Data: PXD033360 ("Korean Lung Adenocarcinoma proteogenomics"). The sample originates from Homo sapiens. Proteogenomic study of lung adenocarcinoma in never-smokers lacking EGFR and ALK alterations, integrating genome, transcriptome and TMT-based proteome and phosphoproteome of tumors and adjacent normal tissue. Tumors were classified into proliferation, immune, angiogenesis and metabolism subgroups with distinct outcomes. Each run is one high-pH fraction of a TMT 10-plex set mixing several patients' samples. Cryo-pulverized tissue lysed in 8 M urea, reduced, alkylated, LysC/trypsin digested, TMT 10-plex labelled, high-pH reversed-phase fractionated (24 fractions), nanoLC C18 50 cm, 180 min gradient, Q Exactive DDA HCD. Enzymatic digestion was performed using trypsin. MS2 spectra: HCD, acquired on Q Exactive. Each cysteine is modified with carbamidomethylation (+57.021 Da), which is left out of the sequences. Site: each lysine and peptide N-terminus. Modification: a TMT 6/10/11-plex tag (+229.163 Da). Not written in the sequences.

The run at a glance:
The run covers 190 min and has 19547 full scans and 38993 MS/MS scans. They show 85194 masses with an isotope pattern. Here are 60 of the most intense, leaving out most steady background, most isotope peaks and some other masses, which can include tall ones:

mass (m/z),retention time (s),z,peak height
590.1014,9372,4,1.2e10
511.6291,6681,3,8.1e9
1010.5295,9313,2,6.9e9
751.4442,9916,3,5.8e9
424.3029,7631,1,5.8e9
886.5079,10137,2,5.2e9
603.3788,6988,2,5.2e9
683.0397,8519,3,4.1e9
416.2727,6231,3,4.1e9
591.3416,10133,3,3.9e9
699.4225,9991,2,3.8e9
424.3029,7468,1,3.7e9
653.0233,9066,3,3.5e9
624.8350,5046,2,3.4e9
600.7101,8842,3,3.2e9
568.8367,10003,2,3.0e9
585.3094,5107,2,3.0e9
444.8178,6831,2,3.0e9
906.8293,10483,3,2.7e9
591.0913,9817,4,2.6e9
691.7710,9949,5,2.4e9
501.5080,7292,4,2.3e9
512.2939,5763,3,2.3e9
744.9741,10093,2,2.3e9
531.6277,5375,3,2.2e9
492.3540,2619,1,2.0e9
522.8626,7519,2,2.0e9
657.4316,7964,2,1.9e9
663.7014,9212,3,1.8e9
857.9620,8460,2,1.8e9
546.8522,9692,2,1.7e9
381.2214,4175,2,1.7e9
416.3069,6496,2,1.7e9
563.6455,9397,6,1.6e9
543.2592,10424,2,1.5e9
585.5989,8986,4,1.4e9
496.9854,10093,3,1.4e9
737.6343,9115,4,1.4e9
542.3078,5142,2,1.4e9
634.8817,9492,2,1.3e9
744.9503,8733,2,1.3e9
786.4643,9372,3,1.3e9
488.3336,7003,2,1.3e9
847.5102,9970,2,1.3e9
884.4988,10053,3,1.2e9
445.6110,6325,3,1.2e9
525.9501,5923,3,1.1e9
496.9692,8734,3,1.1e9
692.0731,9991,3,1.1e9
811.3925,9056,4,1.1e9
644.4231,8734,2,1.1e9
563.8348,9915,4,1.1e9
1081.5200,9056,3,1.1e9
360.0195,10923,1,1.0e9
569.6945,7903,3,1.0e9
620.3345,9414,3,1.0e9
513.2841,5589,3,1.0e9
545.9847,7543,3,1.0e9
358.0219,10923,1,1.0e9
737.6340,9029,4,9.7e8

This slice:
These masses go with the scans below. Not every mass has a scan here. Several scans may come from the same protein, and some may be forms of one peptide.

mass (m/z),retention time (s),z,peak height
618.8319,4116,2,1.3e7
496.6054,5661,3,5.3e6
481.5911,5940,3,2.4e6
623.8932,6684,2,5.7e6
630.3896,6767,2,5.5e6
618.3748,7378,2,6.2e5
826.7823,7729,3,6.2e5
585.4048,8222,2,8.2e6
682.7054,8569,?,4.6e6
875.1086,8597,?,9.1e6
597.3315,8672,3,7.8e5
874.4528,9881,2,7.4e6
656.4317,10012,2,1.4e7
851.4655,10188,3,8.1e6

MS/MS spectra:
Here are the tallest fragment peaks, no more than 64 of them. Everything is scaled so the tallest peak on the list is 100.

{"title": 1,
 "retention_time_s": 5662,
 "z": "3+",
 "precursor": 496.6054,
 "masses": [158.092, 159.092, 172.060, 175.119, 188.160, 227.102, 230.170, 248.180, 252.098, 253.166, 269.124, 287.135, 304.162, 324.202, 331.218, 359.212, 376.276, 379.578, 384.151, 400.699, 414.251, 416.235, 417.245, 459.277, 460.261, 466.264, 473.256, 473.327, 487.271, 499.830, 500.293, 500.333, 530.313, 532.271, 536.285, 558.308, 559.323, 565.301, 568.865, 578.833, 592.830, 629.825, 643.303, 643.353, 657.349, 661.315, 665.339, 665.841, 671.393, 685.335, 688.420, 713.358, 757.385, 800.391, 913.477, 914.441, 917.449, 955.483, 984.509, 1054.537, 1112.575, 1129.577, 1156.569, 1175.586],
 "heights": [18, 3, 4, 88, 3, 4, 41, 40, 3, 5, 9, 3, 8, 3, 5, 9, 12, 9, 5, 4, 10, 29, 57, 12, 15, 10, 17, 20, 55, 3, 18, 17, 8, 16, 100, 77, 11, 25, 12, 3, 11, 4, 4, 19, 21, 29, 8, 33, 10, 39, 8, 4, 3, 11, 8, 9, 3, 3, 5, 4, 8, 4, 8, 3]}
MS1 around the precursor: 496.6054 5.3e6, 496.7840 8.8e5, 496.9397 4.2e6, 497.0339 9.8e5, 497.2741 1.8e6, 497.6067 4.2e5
Ion assignments:
y1: 175.119
y2: 304.162
y3: 417.245
y4: 532.271
y5: 661.315
y10++: 565.301
b1: 359.212
b2: 416.235
b3: 487.271
b4: 558.308
b5: 671.393
b6++: 414.251
b8++: 536.285
b9++: 592.830
b10++: 657.349
y1-NH3: 158.092
y2-NH3: 287.135
y5-H2O: 643.303
y6-NH3: 800.391
y6-NH3++: 400.699
y7-NH3: 913.477
y8-NH3: 984.509
y10-NH3: 1112.575
b8-NH3: 1054.537
a1: 331.218
a3: 459.277
a4: 530.313
cleaved tag: 230.170
Top hit: EGAALREDLER 0.99
Protein: FYVE and coiled-coil domain-containing protein 1 (FYCO1, Q9BQS8)

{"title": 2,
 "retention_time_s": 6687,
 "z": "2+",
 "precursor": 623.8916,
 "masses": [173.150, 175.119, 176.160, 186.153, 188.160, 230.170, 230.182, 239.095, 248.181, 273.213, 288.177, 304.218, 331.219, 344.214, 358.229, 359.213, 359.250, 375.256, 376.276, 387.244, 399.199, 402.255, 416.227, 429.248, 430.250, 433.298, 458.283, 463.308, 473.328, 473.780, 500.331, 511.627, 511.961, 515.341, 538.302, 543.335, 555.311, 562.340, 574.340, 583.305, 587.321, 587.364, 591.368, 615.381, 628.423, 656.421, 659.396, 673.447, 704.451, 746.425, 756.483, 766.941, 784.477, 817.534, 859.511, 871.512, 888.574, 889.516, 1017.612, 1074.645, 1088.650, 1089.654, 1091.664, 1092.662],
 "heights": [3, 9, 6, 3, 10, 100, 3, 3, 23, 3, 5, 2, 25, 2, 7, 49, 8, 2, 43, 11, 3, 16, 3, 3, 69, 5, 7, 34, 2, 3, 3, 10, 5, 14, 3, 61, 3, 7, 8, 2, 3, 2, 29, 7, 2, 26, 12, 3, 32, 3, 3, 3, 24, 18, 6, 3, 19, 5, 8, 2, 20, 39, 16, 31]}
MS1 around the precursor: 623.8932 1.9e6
Ion assignments:
y1: 376.276
y2: 463.308
y3: 591.368
y4: 704.451
y5: 817.534
y6: 888.574
b1: 359.213
b2: 430.250
b3: 543.335
b4: 656.421
b5: 784.477
b6: 871.512
y1-NH3: 359.250
y3-NH3: 574.340
y4-NH3++: 344.214
a1: 331.219
a2: 402.255
a3: 515.341
a4: 628.423
a5: 756.483
precursor-NH3++: 615.381
cleaved tag: 230.170
Top hit: EAILQSK 0.99
Protein: FYVE and coiled-coil domain-containing protein 1 (FYCO1, Q9BQS8)

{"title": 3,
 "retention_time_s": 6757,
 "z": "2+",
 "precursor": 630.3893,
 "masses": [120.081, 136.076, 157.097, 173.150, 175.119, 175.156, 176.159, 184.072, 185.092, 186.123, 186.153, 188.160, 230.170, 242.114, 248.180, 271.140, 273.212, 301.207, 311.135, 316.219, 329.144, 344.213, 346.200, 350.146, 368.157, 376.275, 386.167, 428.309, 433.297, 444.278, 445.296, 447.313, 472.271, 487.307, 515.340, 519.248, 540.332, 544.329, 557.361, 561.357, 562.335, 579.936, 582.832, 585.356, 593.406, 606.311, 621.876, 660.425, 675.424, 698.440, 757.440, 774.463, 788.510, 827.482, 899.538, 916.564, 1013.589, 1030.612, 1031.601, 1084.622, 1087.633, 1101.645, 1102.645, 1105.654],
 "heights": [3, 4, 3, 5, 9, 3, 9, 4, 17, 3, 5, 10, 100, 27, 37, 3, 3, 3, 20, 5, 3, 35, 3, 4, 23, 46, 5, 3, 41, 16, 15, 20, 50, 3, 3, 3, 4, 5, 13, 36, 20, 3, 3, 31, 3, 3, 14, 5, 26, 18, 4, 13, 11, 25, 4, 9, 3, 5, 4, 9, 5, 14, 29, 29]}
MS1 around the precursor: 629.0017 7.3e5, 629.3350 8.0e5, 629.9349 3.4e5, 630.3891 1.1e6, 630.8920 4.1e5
Ion assignments:
y1: 376.275
y2: 433.297
y3: 562.335
y4: 675.424
y5: 788.510
y6: 916.564
b1: 344.213
b2: 472.271
b3: 585.356
b4: 698.440
b5: 827.482
y3-H2O: 544.329
y6-NH3: 899.538
a1: 316.219
a2: 444.278
a3: 557.361
precursor-NH3++: 621.876
cleaved tag: 230.170
Top hit: NQLLEGK 0.99
Protein: FYVE and coiled-coil domain-containing protein 1 (FYCO1, Q9BQS8)

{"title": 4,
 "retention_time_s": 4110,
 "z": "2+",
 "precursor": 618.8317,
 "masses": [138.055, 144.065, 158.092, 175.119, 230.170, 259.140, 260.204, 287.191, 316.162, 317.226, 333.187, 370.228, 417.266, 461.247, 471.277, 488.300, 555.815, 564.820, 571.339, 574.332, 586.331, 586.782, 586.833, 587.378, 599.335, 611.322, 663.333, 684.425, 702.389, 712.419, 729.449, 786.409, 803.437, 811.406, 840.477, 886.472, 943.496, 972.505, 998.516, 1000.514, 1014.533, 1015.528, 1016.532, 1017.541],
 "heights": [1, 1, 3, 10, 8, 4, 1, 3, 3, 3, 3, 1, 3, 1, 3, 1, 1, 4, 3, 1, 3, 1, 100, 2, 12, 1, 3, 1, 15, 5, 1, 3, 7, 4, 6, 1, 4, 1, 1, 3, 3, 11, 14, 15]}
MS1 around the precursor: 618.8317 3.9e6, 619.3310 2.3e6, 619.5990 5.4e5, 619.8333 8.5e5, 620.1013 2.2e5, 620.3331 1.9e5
Ion assignments:
y1: 175.119
y3: 333.187
y4: 461.247
y5: 574.332
y6: 702.389
y7: 803.437
b1: 287.191
b4: 663.333
y1-NH3: 158.092
y2-NH3: 259.140
y3-NH3: 316.162
y7-NH3: 786.409
b2-CH4SO: 370.228
b3-CH4SO: 471.277
b4-CH4SO: 599.335
b5-CH4SO: 712.419
b6-CH4SO: 840.477
b6-H2O: 886.472
precursor-CH4SO++: 586.833
cleaved tag: 230.170
Top hit: GM[Oxidation]TQLQGTR 0.99
Protein: Collagen alpha-3(VI) chain (COL6A3, P12111)

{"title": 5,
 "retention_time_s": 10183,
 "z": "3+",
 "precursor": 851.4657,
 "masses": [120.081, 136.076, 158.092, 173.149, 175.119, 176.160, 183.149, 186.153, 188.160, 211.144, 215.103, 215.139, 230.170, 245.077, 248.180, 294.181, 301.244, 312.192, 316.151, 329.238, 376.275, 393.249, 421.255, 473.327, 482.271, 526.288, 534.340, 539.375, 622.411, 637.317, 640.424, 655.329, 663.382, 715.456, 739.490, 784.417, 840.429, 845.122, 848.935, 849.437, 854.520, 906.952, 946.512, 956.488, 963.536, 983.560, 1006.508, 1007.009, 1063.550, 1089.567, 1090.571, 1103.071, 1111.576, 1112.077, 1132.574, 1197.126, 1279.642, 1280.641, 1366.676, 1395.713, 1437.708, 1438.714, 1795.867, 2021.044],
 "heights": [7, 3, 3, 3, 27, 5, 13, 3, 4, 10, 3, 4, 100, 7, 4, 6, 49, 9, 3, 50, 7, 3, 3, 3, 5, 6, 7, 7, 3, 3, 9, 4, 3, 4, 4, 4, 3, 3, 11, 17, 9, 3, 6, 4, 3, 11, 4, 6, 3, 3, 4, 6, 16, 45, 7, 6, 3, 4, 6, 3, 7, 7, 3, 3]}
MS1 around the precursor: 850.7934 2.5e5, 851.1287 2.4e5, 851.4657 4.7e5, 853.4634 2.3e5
Ion assignments:
y1: 175.119
y3: 421.255
y4: 534.340
y5: 663.382
y8: 963.536
y8++: 482.271
y14++: 784.417
y15++: 848.935
y18++: 1006.508
y20++: 1111.576
b1: 329.238
b3: 539.375
b4: 640.424
b5: 739.490
b6: 854.520
b7: 983.560
y1-NH3: 158.092
y8-NH3: 946.512
y10-NH3: 1132.574
y11-NH3: 1279.642
y12-NH3: 1366.676
y13-NH3: 1437.708
y15-NH3++: 840.429
y20-NH3++: 1103.071
b4-H2O: 622.411
a1: 301.244
precursor-NH3+++: 845.122
PL-CO internal: 183.149
PL internal: 211.144
VD internal: 215.103
LT internal: 215.139
DE internal: 245.077
PLT-H2O internal: 294.181
PLT internal: 312.192
TVD internal: 316.151
PLTVD internal: 526.288
PLTVDE internal: 655.329
F immonium: 120.081
cleaved tag: 230.170
y15++ M+1: 849.437
y18++ M+1: 1007.009
y20++ M+1: 1112.077
y11-NH3 M+1: 1280.641
y13-NH3 M+1: 1438.714
Top hit: VPLTVDEIASFGEGSRELFVR isolated at M+2 0.99
Protein: FYVE and coiled-coil domain-containing protein 1 (FYCO1, Q9BQS8)

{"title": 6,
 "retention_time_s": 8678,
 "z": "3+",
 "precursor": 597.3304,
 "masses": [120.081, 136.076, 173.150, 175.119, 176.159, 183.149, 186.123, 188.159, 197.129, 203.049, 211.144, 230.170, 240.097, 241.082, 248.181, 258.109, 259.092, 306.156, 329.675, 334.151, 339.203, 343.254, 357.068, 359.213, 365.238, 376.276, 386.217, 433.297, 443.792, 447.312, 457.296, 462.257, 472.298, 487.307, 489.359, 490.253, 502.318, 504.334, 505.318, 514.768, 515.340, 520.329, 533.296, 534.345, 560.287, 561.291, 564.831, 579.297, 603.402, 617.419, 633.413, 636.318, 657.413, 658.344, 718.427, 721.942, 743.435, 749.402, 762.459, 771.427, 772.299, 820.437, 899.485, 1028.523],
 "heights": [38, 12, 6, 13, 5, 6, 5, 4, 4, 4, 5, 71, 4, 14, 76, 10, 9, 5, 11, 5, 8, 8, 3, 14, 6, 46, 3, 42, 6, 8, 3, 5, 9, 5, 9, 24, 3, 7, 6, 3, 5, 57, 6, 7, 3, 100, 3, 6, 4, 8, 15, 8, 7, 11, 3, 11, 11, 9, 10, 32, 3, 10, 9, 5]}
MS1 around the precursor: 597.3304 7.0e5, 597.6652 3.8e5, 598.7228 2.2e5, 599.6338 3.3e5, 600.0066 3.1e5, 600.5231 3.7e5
Ion assignments:
y1: 376.276
y2: 433.297
y3: 520.329
y4: 633.413
y5: 762.459
b1: 359.213
b2: 490.253
b3: 561.291
b4: 658.344
b5: 771.427
b6: 899.485
b7: 1028.523
y3-H2O: 502.318
a2: 462.257
a3: 533.296
a5: 743.435
PL-CO internal: 183.149
PL internal: 211.144
QE-H2O internal: 240.097
EE-H2O internal: 241.082
QE internal: 258.109
EE internal: 259.092
PLQ internal: 339.203
cleaved tag: 230.170
Top hit: EMAPLQEELSGK 0.99
Protein: FYVE and coiled-coil domain-containing protein 1 (FYCO1, Q9BQS8)

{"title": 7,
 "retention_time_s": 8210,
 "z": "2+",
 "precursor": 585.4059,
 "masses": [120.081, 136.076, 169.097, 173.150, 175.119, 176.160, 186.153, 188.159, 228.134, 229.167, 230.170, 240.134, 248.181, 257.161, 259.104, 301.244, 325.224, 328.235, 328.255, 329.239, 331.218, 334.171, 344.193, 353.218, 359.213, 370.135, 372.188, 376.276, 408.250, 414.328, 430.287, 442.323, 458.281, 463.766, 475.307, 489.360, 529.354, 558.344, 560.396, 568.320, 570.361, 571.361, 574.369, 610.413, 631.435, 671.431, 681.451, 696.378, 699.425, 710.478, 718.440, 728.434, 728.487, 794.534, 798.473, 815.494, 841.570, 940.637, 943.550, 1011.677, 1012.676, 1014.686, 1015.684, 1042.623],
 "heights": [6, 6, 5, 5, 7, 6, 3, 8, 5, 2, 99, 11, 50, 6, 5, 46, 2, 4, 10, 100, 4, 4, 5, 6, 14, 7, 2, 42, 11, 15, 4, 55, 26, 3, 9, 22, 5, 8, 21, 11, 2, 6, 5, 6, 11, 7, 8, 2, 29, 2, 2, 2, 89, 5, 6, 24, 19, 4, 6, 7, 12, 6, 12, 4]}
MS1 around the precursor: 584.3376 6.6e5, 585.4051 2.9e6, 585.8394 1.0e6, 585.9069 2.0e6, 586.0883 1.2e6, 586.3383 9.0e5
Ion assignments:
y1: 376.276
y2: 489.360
y3: 560.396
y4: 631.435
y5: 728.487
y6: 841.570
b1: 329.239
b2: 442.323
b4: 610.413
b5: 681.451
b6: 794.534
a1: 301.244
a2: 414.328
PA internal: 169.097
PAA internal: 240.134
IPAA internal: 353.218
cleaved tag: 230.170
Top hit: VIPAALK 0.99
Protein: Haloacid dehalogenase-like hydrolase domain-containing 5 (HDHD5, Q9BXW7)

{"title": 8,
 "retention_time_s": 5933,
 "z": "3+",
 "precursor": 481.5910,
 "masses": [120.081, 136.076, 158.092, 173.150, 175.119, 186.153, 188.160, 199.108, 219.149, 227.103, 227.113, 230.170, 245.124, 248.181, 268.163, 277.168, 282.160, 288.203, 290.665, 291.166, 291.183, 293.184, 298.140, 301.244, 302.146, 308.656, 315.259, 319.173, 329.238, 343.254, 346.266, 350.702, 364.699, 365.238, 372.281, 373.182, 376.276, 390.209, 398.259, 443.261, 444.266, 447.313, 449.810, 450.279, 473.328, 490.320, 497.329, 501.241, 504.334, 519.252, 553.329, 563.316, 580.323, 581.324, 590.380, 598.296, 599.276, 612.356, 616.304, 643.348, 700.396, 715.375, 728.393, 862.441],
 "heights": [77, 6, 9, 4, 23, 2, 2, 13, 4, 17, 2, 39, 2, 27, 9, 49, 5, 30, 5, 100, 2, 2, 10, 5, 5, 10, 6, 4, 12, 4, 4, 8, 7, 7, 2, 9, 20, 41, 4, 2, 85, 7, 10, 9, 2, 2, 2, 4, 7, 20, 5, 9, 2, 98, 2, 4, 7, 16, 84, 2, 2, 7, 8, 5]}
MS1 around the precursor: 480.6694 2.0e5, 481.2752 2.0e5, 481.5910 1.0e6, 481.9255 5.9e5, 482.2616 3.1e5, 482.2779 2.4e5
Ion assignments:
y1: 175.119
y3: 319.173
y4: 390.209
y5: 519.252
y6: 616.304
y6++: 308.656
y7: 715.375
y8: 862.441
b1: 329.238
b2: 444.266
b3: 581.324
b3++: 291.166
b4: 728.393
b4++: 364.699
y1-NH3: 158.092
y2-NH3: 245.124
y3-NH3: 302.146
y4-NH3: 373.182
y5-H2O: 501.241
y6-H2O: 598.296
y6-NH3: 599.276
b3-H2O: 563.316
b3-H2O++: 282.160
a1: 301.244
a3: 553.329
a4: 700.396
PE-CO internal: 199.108
PE internal: 227.103
PEA internal: 298.140
F immonium: 120.081
cleaved tag: 230.170
Top hit: VN[Deamidated]HFVPEAGSR 0.99
Protein: Collagen alpha-3(VI) chain (COL6A3, P12111)

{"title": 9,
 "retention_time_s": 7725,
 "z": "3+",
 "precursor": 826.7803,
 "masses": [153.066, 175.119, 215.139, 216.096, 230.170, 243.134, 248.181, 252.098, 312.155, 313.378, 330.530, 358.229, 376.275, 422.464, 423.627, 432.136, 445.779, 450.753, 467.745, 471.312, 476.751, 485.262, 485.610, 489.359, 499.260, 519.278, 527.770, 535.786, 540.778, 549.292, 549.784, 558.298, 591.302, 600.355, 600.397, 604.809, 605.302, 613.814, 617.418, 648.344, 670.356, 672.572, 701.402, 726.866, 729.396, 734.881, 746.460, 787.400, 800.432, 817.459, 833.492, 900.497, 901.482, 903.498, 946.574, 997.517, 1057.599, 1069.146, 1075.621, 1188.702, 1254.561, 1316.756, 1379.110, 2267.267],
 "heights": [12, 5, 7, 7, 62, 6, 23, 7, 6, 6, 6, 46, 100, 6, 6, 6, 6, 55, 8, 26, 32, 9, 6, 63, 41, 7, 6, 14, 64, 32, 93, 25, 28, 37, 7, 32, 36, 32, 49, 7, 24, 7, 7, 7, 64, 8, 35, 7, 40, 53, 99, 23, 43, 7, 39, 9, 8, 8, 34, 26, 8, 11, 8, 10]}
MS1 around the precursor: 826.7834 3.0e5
Ion assignments:
y1: 376.275
y2: 489.359
y3: 617.418
y4: 746.460
y5: 833.492
y6: 946.574
y7: 1075.621
y8: 1188.702
y9: 1316.756
b1: 358.229
b2: 471.312
b3: 600.355
b4: 729.396
b5: 800.432
y3-NH3: 600.397
y7-H2O: 1057.599
b7-CH4SO: 997.517
a4: 701.402
LE-CO internal: 215.139
NT internal: 216.096
LE internal: 243.134
cleaved tag: 230.170
Top hit: QLEEAM[Oxidation]NTQLELSEQLK 0.99
Protein: GRIP and coiled-coil domain-containing protein 2 (GCC2, Q8IWJ2)

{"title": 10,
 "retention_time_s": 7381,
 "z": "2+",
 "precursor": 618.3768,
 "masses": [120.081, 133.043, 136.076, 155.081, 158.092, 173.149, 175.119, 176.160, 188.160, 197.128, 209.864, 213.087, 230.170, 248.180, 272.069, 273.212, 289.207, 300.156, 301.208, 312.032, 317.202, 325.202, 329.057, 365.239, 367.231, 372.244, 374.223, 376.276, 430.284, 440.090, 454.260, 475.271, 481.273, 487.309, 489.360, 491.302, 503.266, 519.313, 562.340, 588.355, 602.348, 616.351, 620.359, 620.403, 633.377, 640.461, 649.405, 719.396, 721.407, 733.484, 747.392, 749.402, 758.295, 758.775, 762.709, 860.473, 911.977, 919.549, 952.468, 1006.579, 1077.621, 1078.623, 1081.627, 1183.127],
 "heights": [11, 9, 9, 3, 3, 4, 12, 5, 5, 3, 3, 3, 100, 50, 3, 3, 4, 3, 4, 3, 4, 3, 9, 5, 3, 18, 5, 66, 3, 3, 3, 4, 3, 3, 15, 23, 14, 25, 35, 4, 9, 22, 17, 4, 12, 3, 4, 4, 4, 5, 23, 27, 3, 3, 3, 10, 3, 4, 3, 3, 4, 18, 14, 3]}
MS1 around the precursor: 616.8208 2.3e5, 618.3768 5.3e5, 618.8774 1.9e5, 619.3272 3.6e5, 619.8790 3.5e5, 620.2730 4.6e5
Ion assignments:
y1: 376.276
y2: 489.360
y3: 620.403
y4: 733.484
y6: 919.549
b1: 317.202
b2: 374.223
b3: 503.266
b4: 616.351
b5: 747.392
b6: 860.473
a1: 289.207
a3: 475.271
a4: 588.355
a5: 719.396
GEL internal: 300.156
cleaved tag: 230.170
Top hit: SGELMIK 0.99
Protein: FYVE and coiled-coil domain-containing protein 1 (FYCO1, Q9BQS8)

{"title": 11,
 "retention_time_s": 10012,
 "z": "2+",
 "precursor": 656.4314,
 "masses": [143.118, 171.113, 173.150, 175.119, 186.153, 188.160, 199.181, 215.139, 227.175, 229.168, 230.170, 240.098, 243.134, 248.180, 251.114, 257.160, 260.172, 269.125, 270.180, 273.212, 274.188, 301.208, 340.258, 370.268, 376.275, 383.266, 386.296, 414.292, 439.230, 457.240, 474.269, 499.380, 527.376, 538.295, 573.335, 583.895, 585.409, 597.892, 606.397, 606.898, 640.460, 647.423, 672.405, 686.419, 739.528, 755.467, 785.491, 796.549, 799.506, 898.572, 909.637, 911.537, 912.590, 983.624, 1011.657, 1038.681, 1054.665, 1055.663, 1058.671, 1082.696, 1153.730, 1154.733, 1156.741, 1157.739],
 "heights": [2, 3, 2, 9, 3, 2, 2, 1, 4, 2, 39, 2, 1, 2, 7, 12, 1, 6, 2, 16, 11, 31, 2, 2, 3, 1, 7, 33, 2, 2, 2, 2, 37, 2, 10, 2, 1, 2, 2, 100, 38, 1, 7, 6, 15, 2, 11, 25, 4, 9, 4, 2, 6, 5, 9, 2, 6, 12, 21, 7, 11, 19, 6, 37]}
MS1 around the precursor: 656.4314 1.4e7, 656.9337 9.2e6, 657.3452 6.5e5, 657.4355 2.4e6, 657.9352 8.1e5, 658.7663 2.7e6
Ion assignments:
y2: 274.188
y5: 573.335
y6: 672.405
y7: 785.491
y8: 898.572
y9: 1011.657
b1: 301.208
b2: 414.292
b3: 527.376
b4: 640.460
b5: 739.528
b6: 796.549
b7: 909.637
b8: 1038.681
b9++: 597.892
y2-NH3: 257.160
a1: 273.212
a2: 386.296
a3: 499.380
precursor-H2O++: 647.423
GL-CO internal: 143.118
GL internal: 171.113
LI-CO internal: 199.181
LE-CO internal: 215.139
LI internal: 227.175
LE internal: 243.134
LVG internal: 270.180
LIL internal: 340.258
ILVG internal: 383.266
cleaved tag: 230.170
Top hit: ALILVGLERV 0.99
Protein: Collagen alpha-3(VI) chain (COL6A3, P12111)

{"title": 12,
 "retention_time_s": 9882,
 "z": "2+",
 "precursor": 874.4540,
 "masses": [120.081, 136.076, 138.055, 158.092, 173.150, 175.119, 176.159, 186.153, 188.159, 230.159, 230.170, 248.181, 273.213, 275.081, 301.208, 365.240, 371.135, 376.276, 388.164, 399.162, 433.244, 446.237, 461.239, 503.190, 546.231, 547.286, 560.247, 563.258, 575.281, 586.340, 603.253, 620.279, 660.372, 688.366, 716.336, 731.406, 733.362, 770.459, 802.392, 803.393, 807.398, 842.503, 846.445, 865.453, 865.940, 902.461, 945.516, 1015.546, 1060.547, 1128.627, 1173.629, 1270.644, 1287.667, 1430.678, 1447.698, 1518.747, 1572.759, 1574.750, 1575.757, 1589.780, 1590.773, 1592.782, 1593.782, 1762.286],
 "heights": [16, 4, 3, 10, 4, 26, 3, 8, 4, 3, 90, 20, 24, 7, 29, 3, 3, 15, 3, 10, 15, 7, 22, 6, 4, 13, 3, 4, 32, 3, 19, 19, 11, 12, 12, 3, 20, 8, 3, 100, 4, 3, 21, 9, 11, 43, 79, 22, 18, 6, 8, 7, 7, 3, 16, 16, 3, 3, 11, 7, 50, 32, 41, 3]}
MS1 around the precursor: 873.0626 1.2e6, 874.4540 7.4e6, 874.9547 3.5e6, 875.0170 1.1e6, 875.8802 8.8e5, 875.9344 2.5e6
Ion assignments:
y1: 175.119
y5: 563.258
y6: 620.279
y7: 733.362
y8: 846.445
y9: 945.516
y10: 1060.547
y11: 1173.629
y12: 1287.667
y13: 1447.698
b1: 301.208
b2: 461.239
b3: 575.281
b4: 688.366
b5: 803.393
b6: 902.461
b7: 1015.546
b8: 1128.627
y1-NH3: 158.092
y4-NH3: 399.162
y5-NH3: 546.231
y6-NH3: 603.253
y7-NH3: 716.336
y12-NH3: 1270.644
y13-NH3: 1430.678
a1: 273.213
a2: 433.244
a3: 547.286
a4: 660.372
precursor-H2O++: 865.453
precursor-NH3++: 865.940
CN internal: 275.081
CNL internal: 388.164
CNLD internal: 503.190
F immonium: 120.081
cleaved tag: 230.170
Top hit: ACNLDVILGFD[Dehydrated]GSR 0.50 / ACNLDVILGFDGS[Dehydrated]R 0.35
Localization is not certain.
Protein: Collagen alpha-3(VI) chain (COL6A3, P12111)

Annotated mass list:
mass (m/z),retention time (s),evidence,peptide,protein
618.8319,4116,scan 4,GM[Oxidation]TQLQGTR,COL6A3
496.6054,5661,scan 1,EGAALREDLER,FYCO1
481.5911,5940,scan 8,VN[Deamidated]HFVPEAGSR,COL6A3
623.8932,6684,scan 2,EAILQSK,FYCO1
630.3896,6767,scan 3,NQLLEGK,FYCO1
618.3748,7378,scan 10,SGELMIK,FYCO1
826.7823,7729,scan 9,QLEEAM[Oxidation]NTQLELSEQLK,GCC2
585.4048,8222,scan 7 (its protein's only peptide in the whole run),VIPAALK,HDHD5 (rests on one peptide)
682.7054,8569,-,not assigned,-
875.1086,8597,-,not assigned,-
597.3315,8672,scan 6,EMAPLQEELSGK,FYCO1
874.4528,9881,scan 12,ACNLDVILGFD[Dehydrated]GSR (site uncertain),COL6A3
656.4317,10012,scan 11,ALILVGLERV,COL6A3
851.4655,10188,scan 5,VPLTVDEIASFGEGSRELFVR isolated at M+2,FYCO1

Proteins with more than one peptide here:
- Scans 1, 2, 3, 5, 6 and 10: 6 peptides of FYVE and coiled-coil domain-containing protein 1 (FYCO1, Q9BQS8). These scans cover residues 451-462, 632-638, 699-705, 1080-1090 and 1343-1370 of its 1478 residues.
- Scans 4, 8, 11 and 12: 4 peptides of Collagen alpha-3(VI) chain (COL6A3, P12111). These scans cover residues 1728-1738, 1834-1847, 1976-1985 and 2705-2713 of its 3177 residues.